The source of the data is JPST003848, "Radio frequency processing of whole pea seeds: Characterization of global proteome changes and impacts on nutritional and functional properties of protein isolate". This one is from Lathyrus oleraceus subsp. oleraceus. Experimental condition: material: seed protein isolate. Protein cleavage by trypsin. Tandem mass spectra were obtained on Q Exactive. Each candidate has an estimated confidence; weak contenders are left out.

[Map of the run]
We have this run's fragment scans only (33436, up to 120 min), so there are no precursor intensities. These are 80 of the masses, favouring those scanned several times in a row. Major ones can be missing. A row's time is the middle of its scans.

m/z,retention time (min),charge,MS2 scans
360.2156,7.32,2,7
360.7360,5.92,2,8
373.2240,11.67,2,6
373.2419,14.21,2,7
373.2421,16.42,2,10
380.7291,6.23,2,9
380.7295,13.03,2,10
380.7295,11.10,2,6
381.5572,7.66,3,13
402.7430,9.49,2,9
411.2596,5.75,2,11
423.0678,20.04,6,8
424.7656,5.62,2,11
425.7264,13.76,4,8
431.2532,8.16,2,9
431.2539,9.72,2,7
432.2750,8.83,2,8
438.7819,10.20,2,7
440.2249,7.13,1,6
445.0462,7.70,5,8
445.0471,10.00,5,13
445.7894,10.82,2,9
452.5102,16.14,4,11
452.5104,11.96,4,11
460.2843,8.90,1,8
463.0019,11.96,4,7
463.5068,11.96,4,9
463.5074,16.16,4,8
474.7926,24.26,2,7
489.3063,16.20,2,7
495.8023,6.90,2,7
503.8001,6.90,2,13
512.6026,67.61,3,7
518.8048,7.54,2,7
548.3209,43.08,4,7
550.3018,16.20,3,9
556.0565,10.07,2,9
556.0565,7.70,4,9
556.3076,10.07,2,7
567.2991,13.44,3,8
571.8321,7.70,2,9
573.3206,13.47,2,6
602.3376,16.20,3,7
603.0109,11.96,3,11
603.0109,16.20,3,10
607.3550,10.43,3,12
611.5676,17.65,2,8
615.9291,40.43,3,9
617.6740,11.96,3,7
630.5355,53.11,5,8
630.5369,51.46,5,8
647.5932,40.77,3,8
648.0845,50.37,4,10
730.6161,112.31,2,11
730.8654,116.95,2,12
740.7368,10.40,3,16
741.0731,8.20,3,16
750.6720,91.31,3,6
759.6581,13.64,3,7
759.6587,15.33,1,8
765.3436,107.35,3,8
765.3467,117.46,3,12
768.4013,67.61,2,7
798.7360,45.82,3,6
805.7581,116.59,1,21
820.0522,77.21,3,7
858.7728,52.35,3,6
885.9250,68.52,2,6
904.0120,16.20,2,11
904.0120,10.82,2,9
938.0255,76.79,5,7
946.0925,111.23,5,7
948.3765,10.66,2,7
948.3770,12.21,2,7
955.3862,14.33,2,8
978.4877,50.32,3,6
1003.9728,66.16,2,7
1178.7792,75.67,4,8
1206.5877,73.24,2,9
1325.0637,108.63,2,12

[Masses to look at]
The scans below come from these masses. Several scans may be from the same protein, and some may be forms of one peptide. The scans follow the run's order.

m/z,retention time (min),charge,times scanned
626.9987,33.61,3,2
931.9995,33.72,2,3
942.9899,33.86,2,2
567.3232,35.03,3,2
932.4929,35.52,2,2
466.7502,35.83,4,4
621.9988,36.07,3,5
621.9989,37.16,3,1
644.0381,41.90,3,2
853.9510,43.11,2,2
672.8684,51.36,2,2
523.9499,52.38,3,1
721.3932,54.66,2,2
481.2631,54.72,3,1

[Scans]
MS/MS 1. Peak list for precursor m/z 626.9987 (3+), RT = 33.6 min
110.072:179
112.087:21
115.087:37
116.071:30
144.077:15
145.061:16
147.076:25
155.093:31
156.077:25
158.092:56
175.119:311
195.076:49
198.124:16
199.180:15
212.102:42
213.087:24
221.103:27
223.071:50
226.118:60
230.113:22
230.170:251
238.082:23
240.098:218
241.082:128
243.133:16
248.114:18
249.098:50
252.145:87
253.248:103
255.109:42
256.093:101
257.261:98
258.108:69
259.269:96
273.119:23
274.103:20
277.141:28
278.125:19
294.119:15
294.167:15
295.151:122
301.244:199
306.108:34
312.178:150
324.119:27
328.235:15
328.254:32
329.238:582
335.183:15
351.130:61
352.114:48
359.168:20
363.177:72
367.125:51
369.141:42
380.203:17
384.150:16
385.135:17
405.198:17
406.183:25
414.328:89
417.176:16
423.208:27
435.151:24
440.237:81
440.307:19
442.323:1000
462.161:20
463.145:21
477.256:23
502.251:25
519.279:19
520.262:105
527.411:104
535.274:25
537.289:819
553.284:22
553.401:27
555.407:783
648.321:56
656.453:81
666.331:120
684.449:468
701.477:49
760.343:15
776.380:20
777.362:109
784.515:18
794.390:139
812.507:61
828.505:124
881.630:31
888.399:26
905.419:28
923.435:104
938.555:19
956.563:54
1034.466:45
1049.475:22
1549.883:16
Matches: not identified

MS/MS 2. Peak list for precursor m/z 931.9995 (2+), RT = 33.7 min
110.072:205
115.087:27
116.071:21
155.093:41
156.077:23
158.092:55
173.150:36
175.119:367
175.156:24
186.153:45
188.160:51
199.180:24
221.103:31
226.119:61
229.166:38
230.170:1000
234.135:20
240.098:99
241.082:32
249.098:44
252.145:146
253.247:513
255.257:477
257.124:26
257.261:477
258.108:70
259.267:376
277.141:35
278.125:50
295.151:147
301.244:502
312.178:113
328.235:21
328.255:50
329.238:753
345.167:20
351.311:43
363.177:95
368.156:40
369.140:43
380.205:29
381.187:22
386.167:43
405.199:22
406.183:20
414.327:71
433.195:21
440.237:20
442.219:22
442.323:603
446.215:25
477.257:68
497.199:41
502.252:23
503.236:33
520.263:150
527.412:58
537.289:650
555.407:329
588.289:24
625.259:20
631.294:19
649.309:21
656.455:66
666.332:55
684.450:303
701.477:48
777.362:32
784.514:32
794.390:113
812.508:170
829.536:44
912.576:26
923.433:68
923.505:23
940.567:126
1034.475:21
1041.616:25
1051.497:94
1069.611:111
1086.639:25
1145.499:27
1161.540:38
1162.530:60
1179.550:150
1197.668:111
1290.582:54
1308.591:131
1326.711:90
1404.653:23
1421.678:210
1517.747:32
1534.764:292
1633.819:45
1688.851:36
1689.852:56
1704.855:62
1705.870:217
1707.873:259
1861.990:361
Matches:
1) (tmt)-VLLEQQEQEPQHR, probability 99%
Annotation:
110.072: imm. H
158.092: y1-17
175.119: y1
226.119: internal PQ
230.170: whole tag
240.098: internal EQ-18
257.124: internal QQ
258.108: internal EQ
295.151: y2-17
301.244: a1
312.178: y2
329.238: b1
363.177: internal PQH
368.156: internal EQQ-18
386.167: internal EQQ
414.327: a2
440.237: y3
442.323: b2
520.263: y4-17
527.412: a3
537.289: y4
555.407: b3
649.309: y5-17
656.455: a4
666.332: y5
684.450: b4
777.362: y6-17
784.514: a5
794.390: y6
812.508: b5
912.576: a6
923.433: y7
940.567: b6
1034.475: y8-17
1041.616: a7
1051.497: y8
1069.611: b7
1161.540: y9-18
1162.530: y9-17
1179.550: y9
1197.668: b8
1290.582: y10-18
1308.591: y10
1326.711: b9
1404.653: y11-17
1421.678: y11
1517.747: y12-17
1534.764: y12

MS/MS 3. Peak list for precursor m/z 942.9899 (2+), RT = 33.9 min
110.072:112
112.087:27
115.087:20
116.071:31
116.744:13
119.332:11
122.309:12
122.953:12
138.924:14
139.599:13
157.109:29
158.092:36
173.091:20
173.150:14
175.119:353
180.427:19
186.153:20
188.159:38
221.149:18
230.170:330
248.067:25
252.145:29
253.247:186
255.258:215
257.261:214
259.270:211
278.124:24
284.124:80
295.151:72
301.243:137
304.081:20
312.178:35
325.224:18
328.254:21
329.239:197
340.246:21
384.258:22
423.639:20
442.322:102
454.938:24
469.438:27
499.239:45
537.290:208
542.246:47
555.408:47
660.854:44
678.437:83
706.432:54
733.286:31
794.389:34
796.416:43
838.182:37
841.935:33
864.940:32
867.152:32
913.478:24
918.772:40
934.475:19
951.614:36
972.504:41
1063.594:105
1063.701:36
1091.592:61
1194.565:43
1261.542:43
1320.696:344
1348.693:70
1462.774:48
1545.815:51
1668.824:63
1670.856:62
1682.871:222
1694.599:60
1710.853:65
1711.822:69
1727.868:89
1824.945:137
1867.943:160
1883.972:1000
Relative to scan 2, the neutral mass is about 21.98 Da heavier. Recurring here: scan 2's b1, b2, b3, y1, y2, y4 and y6. Moved by the same mass: scan 2's b4 to 706.432, b7 to 1091.592, b9 to 1348.693.
Matches:
1) (tmt)-VLLEQQEQEPQHR + a sodium ion in place of a proton (+21.982 Da) (site open), probability 90%
Annotation:
110.072: imm. H
112.087: imm. R-17
157.109: y1-18
158.092: y1-17
175.119: y1
230.170: whole tag
295.151: y2-17
301.243: a1
312.178: y2
329.239: b1
442.322: b2
537.290: y4
555.408: b3
678.437: a4
706.432: b4
794.389: y6
934.475: p-17^2
1063.594: a7
1091.592: b7
1320.696: a9
1348.693: b9
1682.871: a12
1710.853: b12

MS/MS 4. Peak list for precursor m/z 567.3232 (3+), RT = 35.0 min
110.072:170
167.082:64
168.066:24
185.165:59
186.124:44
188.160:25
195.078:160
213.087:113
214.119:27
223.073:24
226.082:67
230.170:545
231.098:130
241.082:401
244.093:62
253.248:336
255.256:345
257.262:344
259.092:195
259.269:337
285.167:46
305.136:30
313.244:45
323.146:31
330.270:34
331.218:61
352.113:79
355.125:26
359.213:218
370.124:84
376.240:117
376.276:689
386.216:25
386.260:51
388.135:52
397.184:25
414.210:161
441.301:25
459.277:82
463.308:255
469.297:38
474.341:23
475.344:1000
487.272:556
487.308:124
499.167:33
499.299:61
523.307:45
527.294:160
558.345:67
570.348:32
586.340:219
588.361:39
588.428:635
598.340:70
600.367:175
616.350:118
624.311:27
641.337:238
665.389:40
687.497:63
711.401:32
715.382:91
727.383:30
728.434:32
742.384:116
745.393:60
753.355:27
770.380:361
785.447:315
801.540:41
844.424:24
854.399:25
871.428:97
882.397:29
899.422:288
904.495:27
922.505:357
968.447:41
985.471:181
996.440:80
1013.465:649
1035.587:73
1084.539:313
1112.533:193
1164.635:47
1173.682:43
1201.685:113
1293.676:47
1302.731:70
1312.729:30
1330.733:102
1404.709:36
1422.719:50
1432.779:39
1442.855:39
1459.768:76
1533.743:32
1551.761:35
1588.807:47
Matches:
1) RQEINEENVIVK(tmt), probability 99%
Annotation:
230.170: whole tag
285.167: b2
376.276: y1
386.216: a3
397.184: b3-17
414.210: b3
475.344: y2
499.299: a4
527.294: b4
588.428: y3
624.311: b5-17
641.337: b5
687.497: y4
742.384: a6
753.355: b6-17
770.380: b6
801.540: y5
871.428: a7
882.397: b7-17
899.422: b7
985.471: a8
996.440: b8-17
1013.465: b8
1084.539: a9
1112.533: b9

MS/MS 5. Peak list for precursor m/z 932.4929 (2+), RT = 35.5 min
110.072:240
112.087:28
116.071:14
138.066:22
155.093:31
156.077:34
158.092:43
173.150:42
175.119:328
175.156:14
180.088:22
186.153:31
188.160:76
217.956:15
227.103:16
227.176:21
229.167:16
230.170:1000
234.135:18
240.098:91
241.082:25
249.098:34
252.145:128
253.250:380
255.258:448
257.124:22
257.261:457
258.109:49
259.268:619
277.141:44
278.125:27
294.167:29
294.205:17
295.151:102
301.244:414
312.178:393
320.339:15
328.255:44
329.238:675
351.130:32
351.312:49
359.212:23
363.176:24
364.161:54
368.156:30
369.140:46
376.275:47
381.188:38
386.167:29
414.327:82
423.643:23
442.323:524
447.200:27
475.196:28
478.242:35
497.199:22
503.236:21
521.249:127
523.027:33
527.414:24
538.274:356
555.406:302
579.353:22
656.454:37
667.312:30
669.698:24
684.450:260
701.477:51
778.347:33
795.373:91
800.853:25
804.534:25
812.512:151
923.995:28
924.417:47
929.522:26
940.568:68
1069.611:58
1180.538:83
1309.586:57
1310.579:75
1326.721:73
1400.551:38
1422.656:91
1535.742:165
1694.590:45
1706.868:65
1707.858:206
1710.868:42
Relative to scan 2, the neutral mass is about 0.99 Da heavier. The peaks in common include that scan's b3, b4, b5, b6, b7, b9, y1 and y2. Shifted by that mass: scan 2's y4 to 538.274, y5 to 667.312, y6 to 795.373, y7 to 924.417, y9 to 1180.538.
Matches:
1) (tmt)-VLLEQQEQEPQ(deam)HR, probability 98%
Annotation:
110.072: imm. H
112.087: imm. R-17
158.092: y1-17
175.119: y1
227.103: internal EP
227.176: internal LL
230.170: whole tag
240.098: internal EQ-18
257.124: internal QQ
258.109: internal EQ
294.167: y2-18
295.151: y2-17
301.244: a1
312.178: y2
329.238: b1
364.161: internal PQ(deam)H
368.156: internal EQQ-18
386.167: internal EQQ
414.327: a2
442.323: b2
521.249: y4-17
527.414: a3
538.274: y4
555.406: b3
656.454: a4
667.312: y5
684.450: b4
778.347: y6-17
795.373: y6
812.512: b5
924.417: y7
940.568: b6
1069.611: b7
1180.538: y9
1309.586: y10
1310.579: y10 M+1
1326.721: b9
1422.656: y11
1535.742: y12

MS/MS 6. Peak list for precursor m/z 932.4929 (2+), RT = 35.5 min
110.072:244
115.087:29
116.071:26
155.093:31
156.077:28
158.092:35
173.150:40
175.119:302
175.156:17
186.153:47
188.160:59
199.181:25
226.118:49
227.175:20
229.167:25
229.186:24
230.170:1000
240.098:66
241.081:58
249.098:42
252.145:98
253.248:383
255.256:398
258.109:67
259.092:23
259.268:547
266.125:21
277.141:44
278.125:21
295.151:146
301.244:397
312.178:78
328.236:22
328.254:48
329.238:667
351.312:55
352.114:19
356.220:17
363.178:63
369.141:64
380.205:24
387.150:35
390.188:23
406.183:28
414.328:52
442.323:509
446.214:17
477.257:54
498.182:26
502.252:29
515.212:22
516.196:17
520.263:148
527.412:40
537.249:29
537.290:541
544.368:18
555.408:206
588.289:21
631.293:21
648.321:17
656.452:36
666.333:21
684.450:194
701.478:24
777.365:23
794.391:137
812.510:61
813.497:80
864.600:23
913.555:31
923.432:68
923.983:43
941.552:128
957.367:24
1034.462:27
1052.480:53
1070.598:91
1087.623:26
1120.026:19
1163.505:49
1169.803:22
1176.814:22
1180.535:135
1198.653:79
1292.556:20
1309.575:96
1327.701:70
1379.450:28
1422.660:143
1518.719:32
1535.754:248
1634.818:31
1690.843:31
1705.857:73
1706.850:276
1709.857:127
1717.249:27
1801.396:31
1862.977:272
The same precursor as scan 5 and at about the same time. A modification may sit on another residue here, which would move the fragments between the two sites. Shared peaks include that scan's b4, b5, y1, y2, y9, y10, y11 and y12.
Matches:
1) (tmt)-VLLEQQ(deam)EQEPQHR, probability 98%
Annotation:
110.072: imm. H
158.092: y1-17
175.119: y1
199.181: internal LL-28
226.118: internal PQ
227.175: internal LL
230.170: whole tag
240.098: internal EQ-18
241.081: internal Q(deam)E-18
258.109: internal EQ
259.092: internal Q(deam)E
266.125: internal QH
295.151: y2-17
301.244: a1
312.178: y2
329.238: b1
356.220: internal LLE
363.178: internal PQH
369.141: internal EQQ(deam)-18
387.150: internal EQQ(deam)
414.328: a2
442.323: b2
515.212: internal QQ(deam)EQ
516.196: internal EQQ(deam)E
520.263: y4-17
527.412: a3
537.290: y4
555.408: b3
648.321: y5-18
656.452: a4
666.333: y5
684.450: b4
777.365: y6-17
794.391: y6
812.510: b5
913.555: a6
923.432: y7
923.983: p-17^2
941.552: b6
1034.462: y8-18
1052.480: y8
1070.598: b7
1163.505: y9-17
1180.535: y9
1198.653: b8
1292.556: y10-17
1309.575: y10
1327.701: b9
1422.660: y11
1518.719: y12-17
1535.754: y12

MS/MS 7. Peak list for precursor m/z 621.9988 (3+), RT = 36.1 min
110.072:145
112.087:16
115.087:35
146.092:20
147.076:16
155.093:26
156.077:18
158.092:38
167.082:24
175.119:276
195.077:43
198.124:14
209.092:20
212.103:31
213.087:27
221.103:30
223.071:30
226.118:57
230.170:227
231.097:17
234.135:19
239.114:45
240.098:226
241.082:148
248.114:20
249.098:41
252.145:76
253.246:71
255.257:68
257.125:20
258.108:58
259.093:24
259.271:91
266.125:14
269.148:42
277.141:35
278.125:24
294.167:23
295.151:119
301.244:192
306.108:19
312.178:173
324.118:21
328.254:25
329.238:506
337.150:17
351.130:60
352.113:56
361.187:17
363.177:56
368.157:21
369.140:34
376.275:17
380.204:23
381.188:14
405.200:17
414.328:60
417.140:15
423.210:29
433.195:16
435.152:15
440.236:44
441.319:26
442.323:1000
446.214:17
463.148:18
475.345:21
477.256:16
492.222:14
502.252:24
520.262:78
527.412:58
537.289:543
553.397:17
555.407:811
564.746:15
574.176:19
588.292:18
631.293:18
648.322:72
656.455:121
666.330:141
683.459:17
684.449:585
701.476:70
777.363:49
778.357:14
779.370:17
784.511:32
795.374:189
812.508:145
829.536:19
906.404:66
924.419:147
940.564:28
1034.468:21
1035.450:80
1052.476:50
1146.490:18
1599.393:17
Same neutral mass as scan 5, at another charge. A modification may sit on another residue here, which would move the fragments between the two sites. Shared peaks include scan 5's b3, b4, b5, b6, y1, y2, y6 and y7.
Matches:
1) (tmt)-VLLEQQEQ(deam)EPQHR, probability 99%
Annotation:
110.072: imm. H
112.087: imm. R-17
158.092: y1-17
175.119: y1
198.124: internal PQ-28
226.118: internal PQ
230.170: whole tag
231.097: internal EQ(deam)-28
240.098: internal EQ-18
241.082: internal EQ(deam)-18
257.125: internal QQ
258.108: internal EQ
259.093: internal EQ(deam)
266.125: internal QH
269.148: y4^2
294.167: y2-18
295.151: y2-17
301.244: a1
312.178: y2
329.238: b1
363.177: internal PQH
414.328: a2
423.210: y3-17
440.236: y3
442.323: b2
492.222: internal EPQH
520.262: y4-17
527.412: a3
537.289: y4
555.407: b3
648.322: y5-18
656.455: a4
666.330: y5
684.449: b4
777.363: y6-18
784.511: a5
795.374: y6
812.508: b5
906.404: y7-18
924.419: y7
940.564: b6
1034.468: y8-18
1035.450: y8-17
1052.476: y8

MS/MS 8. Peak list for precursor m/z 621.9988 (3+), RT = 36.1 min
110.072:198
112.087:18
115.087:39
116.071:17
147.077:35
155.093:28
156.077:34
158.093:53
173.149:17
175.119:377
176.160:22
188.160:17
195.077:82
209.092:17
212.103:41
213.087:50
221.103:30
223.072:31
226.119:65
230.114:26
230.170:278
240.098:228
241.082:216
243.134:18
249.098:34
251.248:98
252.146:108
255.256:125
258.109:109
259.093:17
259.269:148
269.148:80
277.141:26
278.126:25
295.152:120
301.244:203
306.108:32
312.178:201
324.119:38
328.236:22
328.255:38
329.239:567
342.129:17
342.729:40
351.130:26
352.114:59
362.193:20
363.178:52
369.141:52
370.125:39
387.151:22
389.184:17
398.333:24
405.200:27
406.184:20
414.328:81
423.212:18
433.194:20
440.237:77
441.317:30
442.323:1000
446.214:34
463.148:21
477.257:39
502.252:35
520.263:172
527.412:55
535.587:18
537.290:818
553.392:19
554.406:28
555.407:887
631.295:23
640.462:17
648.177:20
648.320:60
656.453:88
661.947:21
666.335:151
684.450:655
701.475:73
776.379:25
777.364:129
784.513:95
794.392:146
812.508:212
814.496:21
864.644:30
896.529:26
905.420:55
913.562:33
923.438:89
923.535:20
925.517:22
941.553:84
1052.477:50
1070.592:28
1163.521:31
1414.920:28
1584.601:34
Same precursor as scan 7 and at about the same time. A modification may sit on another residue here, which would move the fragments between the two sites. Recurring here: scan 7's b5, y1, y2, y3, y4, y4^2, y5 and y8.
Matches:
1) (tmt)-VLLEQQ(deam)EQEPQHR, probability 99%
Annotation:
110.072: imm. H
112.087: imm. R-17
158.093: y1-17
175.119: y1
226.119: internal PQ
230.114: internal EQ-28
230.170: whole tag
240.098: internal EQ-18
241.082: internal Q(deam)E-18
243.134: internal LE
258.109: internal EQ
259.093: internal Q(deam)E
269.148: y4^2
295.152: y2-17
301.244: a1
312.178: y2
329.239: b1
363.178: internal PQH
369.141: internal EQQ(deam)-18
387.151: internal EQQ(deam)
389.184: y6-17^2
414.328: a2
423.212: y3-17
440.237: y3
442.323: b2
520.263: y4-17
527.412: a3
537.290: y4
555.407: b3
648.320: y5-18
656.453: a4
666.335: y5
684.450: b4
776.379: y6-18
777.364: y6-17
784.513: a5
794.392: y6
812.508: b5
905.420: y7-18
913.562: a6
923.438: y7
923.535: b6-18
941.553: b6
1052.477: y8
1070.592: b7

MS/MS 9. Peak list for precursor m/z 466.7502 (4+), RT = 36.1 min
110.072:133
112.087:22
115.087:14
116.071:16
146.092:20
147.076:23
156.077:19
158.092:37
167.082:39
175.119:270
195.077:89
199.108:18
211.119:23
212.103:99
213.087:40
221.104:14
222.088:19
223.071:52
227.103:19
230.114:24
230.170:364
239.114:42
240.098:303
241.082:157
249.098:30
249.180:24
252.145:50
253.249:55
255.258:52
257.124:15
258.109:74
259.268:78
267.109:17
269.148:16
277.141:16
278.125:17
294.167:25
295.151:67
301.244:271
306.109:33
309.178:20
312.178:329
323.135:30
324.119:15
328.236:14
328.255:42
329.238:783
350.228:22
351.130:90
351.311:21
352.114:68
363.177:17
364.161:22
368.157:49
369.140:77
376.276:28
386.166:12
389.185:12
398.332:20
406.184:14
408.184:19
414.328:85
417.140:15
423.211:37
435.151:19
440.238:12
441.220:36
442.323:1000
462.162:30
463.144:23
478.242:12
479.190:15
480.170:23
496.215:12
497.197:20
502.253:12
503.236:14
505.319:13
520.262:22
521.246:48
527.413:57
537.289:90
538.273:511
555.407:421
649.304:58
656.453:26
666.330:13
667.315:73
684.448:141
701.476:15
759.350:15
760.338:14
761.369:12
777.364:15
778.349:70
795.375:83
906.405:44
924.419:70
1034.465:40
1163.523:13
Same neutral mass as scan 5, at another charge. Recurring here: scan 5's b3, b4, y1, y2, y4, y5, y6 and y7.
Matches:
1) (tmt)-VLLEQQEQEPQ(deam)HR, probability 90%
Annotation:
110.072: imm. H
112.087: imm. R-17
158.092: y1-17
175.119: y1
199.108: internal EP-28
227.103: internal EP
230.114: internal EQ-28
230.170: whole tag
239.114: internal Q(deam)H-28
240.098: internal EQ-18
257.124: internal QQ
258.109: internal EQ
267.109: internal Q(deam)H
294.167: y2-18
295.151: y2-17
301.244: a1
312.178: y2
329.238: b1
364.161: internal PQ(deam)H
368.157: internal EQQ-18
386.166: internal EQQ
389.185: y6-18^2
414.328: a2
423.211: y3-18
441.220: y3
442.323: b2
520.262: y4-18
521.246: y4-17
527.413: a3
538.273: y4
555.407: b3
649.304: y5-18
656.453: a4
667.315: y5
684.448: b4
777.364: y6-18
778.349: y6-17
795.375: y6
906.405: y7-18
924.419: y7
1034.465: y8-18

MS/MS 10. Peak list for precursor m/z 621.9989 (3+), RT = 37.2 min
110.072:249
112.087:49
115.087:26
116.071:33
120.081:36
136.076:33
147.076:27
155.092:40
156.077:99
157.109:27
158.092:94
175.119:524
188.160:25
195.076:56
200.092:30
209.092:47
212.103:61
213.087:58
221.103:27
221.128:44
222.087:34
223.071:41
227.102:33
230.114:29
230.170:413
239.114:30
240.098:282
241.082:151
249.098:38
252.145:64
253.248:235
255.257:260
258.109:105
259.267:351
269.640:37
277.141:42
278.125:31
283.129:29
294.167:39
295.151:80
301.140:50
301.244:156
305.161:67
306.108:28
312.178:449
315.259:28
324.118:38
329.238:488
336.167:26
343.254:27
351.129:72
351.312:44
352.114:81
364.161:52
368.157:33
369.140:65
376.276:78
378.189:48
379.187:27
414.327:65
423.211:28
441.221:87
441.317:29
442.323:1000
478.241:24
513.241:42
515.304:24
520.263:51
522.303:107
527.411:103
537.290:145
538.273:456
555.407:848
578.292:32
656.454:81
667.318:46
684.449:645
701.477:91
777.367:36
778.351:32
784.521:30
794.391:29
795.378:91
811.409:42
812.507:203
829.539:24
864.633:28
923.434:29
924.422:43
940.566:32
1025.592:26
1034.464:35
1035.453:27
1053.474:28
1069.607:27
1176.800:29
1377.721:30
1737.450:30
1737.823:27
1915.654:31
Same precursor as scan 7. A modification may sit on another residue here, which would move the fragments between the two sites. The peaks in common include that scan's b3, b4, b5, b6, y1, y2, y6 and y7.
Matches:
1) (tmt)-VLLEQQEQEPQ(deam)HR, probability 99%
Annotation:
110.072: imm. H
112.087: imm. R-17
157.109: y1-18
158.092: y1-17
175.119: y1
209.092: internal EP-18
227.102: internal EP
230.114: internal EQ-28
230.170: whole tag
240.098: internal EQ-18
258.109: internal EQ
269.640: y4^2
294.167: y2-18
295.151: y2-17
301.244: a1
312.178: y2
329.238: b1
364.161: internal PQ(deam)H
414.327: a2
423.211: y3-18
441.221: y3
442.323: b2
520.263: y4-18
527.411: a3
538.273: y4
555.407: b3
656.454: a4
667.318: y5
684.449: b4
777.367: y6-18
778.351: y6-17
795.378: y6
812.507: b5
924.422: y7
940.566: b6
1034.464: y8-18
1035.453: y8-17
1069.607: b7

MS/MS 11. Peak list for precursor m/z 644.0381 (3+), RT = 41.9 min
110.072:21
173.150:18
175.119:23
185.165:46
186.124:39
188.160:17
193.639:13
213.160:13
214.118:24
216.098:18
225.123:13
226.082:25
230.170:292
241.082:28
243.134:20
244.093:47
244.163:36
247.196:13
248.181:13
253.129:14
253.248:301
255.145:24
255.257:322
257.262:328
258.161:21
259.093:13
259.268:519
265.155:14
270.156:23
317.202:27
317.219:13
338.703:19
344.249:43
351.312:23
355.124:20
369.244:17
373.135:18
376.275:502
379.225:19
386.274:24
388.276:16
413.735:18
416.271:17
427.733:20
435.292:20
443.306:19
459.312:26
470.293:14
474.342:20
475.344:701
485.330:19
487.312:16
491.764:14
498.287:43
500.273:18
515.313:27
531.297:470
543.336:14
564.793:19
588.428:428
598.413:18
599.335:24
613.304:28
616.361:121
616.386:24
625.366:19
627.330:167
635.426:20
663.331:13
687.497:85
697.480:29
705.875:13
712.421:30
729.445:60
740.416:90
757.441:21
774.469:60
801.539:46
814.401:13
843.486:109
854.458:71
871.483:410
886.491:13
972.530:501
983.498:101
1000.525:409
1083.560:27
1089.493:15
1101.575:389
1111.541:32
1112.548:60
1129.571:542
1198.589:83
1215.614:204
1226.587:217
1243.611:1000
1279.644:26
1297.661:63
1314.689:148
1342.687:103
Compared with scan 4, this peptide measures about 230.14 Da heavier. Shared peaks include scan 4's y1, y2, y3, y4 and y5. Shifted by that mass: scan 4's b2 to 515.313, b4 to 757.441, b5 to 871.483, b6 to 1000.525, b7 to 1129.571.
Matches:
1) (tmt)-RQ(deam)EINEENVIVK(tmt), probability 99%
Annotation:
185.165: internal VI-28
186.124: internal NV-28
193.639: b1^2
213.160: internal VI
214.118: internal NV
216.098: internal NE-28
225.123: internal EI-18
226.082: internal NE-18
230.170: whole tag
241.082: internal Q(deam)E-18
243.134: internal EI
244.093: internal NE
258.161: b2^2
259.093: internal Q(deam)E
344.249: y4^2
355.124: internal NEE-18
373.135: internal NEE
376.275: y1
379.225: b4^2
386.274: b1
427.733: b5-17^2
475.344: y2
491.764: b6-18^2
498.287: b2-17
515.313: b2
588.428: y3
613.304: b8-18^2
616.361: a3
627.330: b3-17
663.331: b9-17^2
687.497: y4
729.445: a4
740.416: b4-17
757.441: b4
801.539: y5
843.486: a5
854.458: b5-17
871.483: b5
972.530: a6
983.498: b6-17
1000.525: b6
1101.575: a7
1112.548: b7-17
1129.571: b7
1215.614: a8
1226.587: b8-17
1243.611: b8
1314.689: a9
1342.687: b9

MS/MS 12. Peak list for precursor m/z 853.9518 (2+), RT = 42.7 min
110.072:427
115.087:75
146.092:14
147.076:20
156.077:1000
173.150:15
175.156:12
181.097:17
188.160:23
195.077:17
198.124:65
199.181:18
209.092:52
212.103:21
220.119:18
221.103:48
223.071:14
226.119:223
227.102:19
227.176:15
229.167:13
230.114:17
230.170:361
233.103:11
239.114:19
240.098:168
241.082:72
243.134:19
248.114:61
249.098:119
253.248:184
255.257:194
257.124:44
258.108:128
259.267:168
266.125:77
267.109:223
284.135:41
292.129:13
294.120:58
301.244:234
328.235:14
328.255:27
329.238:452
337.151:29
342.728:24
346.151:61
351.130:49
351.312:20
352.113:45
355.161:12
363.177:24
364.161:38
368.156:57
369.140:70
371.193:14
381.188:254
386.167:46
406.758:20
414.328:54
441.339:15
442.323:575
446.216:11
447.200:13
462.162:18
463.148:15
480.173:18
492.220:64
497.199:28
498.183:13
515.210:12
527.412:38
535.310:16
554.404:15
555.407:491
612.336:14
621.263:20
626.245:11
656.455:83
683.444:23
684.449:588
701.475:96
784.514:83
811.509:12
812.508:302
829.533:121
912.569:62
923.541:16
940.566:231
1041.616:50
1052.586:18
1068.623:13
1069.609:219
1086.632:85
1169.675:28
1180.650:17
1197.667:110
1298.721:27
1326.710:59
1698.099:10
Compared with scan 2, the neutral mass is about 156.10 Da lighter. The peaks in common include scan 2's b2, b3, b4, b5, b6, b7, b8 and b9. Moved by the same mass: that scan's y2 to 156.077 (y1 here), y3 to 284.135 (y2 here), y4 to 381.188 (y3 here).
Matches:
1) (tmt)-VLLEQQEQEPQH, probability 99%
Annotation:
110.072: imm. H
156.077: y1
198.124: internal PQ-28
199.181: internal LL-28
209.092: internal EP-18
226.119: internal PQ
227.102: internal EP
227.176: internal LL
230.114: internal EQ-28
230.170: whole tag
240.098: internal EQ-18
243.134: internal LE
257.124: internal QQ
258.108: internal EQ
266.125: y2-18
267.109: y2-17
284.135: y2
301.244: a1
329.238: b1
337.151: internal QEP-18
355.161: internal QEP
363.177: y3-18
364.161: y3-17
368.156: internal EQQ-18
371.193: internal LEQ
381.188: y3
386.167: internal EQQ
414.328: a2
442.323: b2
492.220: y4-18
515.210: internal EQQE
527.412: a3
555.407: b3
621.263: y5-17
656.455: a4
684.449: b4
784.514: a5
812.508: b5
912.569: a6
923.541: b6-17
940.566: b6
1041.616: a7
1052.586: b7-17
1069.609: b7
1169.675: a8
1180.650: b8-17
1197.667: b8
1298.721: a9
1326.710: b9

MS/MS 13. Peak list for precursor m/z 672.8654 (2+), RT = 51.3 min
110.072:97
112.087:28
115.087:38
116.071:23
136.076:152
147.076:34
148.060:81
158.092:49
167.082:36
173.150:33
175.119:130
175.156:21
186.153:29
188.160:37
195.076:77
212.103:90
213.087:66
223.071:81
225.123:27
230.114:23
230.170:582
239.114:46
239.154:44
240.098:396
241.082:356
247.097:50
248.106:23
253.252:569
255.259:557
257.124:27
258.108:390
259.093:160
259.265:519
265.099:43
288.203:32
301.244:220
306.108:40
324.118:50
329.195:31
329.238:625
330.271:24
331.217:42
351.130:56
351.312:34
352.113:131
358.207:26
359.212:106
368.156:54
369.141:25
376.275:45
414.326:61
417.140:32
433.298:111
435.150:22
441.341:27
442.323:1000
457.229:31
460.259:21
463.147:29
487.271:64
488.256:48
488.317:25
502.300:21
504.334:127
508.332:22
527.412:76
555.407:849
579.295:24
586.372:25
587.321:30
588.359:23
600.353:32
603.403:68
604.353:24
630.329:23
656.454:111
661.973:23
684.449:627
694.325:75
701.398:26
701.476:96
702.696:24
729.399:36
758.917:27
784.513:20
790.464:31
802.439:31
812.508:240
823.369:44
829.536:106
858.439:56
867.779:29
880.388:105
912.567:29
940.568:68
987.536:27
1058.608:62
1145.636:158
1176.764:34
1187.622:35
Relative to scan 12, this peptide measures about 362.17 Da lighter. Recurring here: that scan's b1, b2, b3, b4, b5 and b6.
Matches:
1) (tmt)-VLLEQQEQE, probability 99%
Annotation:
148.060: y1
230.170: whole tag
258.108: y2-18
259.093: y2-17
301.244: a1
329.238: b1
414.326: a2
442.323: b2
527.412: a3
555.407: b3
656.454: a4
684.449: b4
784.513: a5
812.508: b5
912.567: a6
940.568: b6

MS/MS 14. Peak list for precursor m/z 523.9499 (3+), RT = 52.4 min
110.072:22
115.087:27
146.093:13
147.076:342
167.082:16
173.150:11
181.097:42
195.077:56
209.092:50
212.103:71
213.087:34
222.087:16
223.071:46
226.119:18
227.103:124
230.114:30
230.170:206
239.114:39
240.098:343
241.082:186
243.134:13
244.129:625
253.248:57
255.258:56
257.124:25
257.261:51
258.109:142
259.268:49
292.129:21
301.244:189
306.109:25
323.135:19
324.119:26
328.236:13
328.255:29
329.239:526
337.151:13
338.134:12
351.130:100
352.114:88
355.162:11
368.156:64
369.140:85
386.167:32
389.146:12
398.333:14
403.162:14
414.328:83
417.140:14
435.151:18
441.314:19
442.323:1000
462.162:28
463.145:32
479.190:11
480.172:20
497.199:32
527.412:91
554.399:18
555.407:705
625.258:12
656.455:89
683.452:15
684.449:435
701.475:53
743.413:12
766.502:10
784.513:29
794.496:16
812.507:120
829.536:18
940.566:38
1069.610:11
Compared with scan 12, the neutral mass is about 137.06 Da lighter. Shared peaks include scan 12's b1, b2, b3, b4, b5, b6 and b7. Shifted by that mass: scan 12's y2 to 147.076 (y1 here), y3 to 244.129 (y2 here).
Matches:
1) (tmt)-VLLEQQEQEPQ, probability 99%
Annotation:
147.076: y1
226.119: y2-18
227.103: y2-17
230.114: internal EQ-28
230.170: whole tag
240.098: internal EQ-18
243.134: internal LE
244.129: y2
257.124: internal QQ
258.109: internal EQ
301.244: a1
329.239: b1
355.162: y3-18
368.156: internal EQQ-18
386.167: internal EQQ
414.328: a2
442.323: b2
527.412: a3
555.407: b3
656.455: a4
684.449: b4
784.513: a5
794.496: b5-18
812.507: b5
940.566: b6
1069.610: b7

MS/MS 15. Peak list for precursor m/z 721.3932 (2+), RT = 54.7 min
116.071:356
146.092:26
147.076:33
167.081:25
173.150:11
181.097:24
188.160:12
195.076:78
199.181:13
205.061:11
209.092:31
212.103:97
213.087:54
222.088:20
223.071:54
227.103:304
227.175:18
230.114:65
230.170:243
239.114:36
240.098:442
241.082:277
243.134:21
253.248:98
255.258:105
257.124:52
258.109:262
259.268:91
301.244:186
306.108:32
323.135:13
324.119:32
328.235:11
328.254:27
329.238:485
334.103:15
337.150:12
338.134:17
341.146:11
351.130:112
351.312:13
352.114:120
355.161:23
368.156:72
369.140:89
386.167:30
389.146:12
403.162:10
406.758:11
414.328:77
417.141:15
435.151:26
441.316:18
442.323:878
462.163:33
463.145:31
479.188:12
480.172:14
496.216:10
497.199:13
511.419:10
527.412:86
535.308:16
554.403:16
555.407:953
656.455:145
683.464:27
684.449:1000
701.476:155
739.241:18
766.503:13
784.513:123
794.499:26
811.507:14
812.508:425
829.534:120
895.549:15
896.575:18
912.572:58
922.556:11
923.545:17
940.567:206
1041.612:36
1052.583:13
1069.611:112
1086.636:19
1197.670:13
Compared with scan 13, the neutral mass is about 97.06 Da heavier. Shared peaks include that scan's b1, b2, b3, b4, b5 and b6.
Matches:
1) (tmt)-VLLEQQEQEP, probability 99%
Annotation:
116.071: y1
199.181: internal LL-28
227.103: y2-18
227.175: internal LL
230.114: internal EQ-28
230.170: whole tag
240.098: internal EQ-18
243.134: internal LE
257.124: internal QQ
258.109: internal EQ
301.244: a1
329.238: b1
355.161: y3-18
368.156: internal EQQ-18
386.167: internal EQQ
414.328: a2
442.323: b2
527.412: a3
555.407: b3
656.455: a4
684.449: b4
784.513: a5
794.499: b5-18
812.508: b5
912.572: a6
922.556: b6-18
923.545: b6-17
940.567: b6
1041.612: a7
1052.583: b7-17
1069.611: b7
1197.670: b8

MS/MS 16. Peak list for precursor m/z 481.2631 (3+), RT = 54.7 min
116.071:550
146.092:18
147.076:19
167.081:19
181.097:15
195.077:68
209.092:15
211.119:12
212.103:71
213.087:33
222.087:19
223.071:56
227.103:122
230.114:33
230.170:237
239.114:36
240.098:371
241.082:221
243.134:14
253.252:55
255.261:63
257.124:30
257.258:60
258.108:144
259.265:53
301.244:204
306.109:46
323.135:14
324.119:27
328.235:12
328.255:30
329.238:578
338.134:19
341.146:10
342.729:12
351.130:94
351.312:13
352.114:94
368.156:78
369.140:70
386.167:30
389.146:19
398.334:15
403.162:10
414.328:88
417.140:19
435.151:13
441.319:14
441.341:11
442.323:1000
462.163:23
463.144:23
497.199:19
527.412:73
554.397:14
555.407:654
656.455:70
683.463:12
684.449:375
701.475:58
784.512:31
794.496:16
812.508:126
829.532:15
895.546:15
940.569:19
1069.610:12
The same neutral mass as scan 15, in a different charge state and at about the same time. Recurring here: that scan's b1, b2, b3, b4, b5, b6, b7 and y1.
Matches:
1) (tmt)-VLLEQQEQEP, probability 99%
Annotation:
116.071: y1
227.103: y2-18
230.114: internal EQ-28
230.170: whole tag
240.098: internal EQ-18
243.134: internal LE
257.124: internal QQ
258.108: internal EQ
301.244: a1
329.238: b1
368.156: internal EQQ-18
386.167: internal EQQ
414.328: a2
442.323: b2
527.412: a3
555.407: b3
656.455: a4
684.449: b4
784.512: a5
794.496: b5-18
812.508: b5
940.569: b6
1069.610: b7

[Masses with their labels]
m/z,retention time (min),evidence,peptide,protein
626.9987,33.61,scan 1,unlabelled,-
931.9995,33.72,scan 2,(tmt)-VLLEQQEQEPQHR,vc-2
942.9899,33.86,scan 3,"(tmt)-VLLEQQEQEPQHR, carrying a sodium ion in place of a proton (+21.982 Da) at an undetermined site",vc-2
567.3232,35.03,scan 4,RQEINEENVIVK(tmt),vc-2
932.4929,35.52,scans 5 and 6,(tmt)-VLLEQQEQEPQ(deam)HR,vc-2
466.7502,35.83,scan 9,(tmt)-VLLEQQEQEPQ(deam)HR,vc-2
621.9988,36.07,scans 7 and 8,(tmt)-VLLEQQEQ(deam)EPQHR,vc-2
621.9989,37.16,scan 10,(tmt)-VLLEQQEQEPQ(deam)HR,vc-2
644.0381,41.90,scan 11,(tmt)-RQ(deam)EINEENVIVK(tmt),vc-2
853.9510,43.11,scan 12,(tmt)-VLLEQQEQEPQH,vc-2
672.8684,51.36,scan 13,(tmt)-VLLEQQEQE,vc-2
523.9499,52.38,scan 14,(tmt)-VLLEQQEQEPQ,vc-2
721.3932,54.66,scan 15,(tmt)-VLLEQQEQEP,vc-2
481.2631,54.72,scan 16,(tmt)-VLLEQQEQEP,vc-2

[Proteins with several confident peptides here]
- Scans 2, 3, 4, 5, 6, 7, 8, 9, 10, 11, 12, 13, 14, 15 and 16: 6 peptides of Vicilin 47k (vc-2, D3VNE2). These scans cover residues 192-204 and 211-222 of its 438 residues.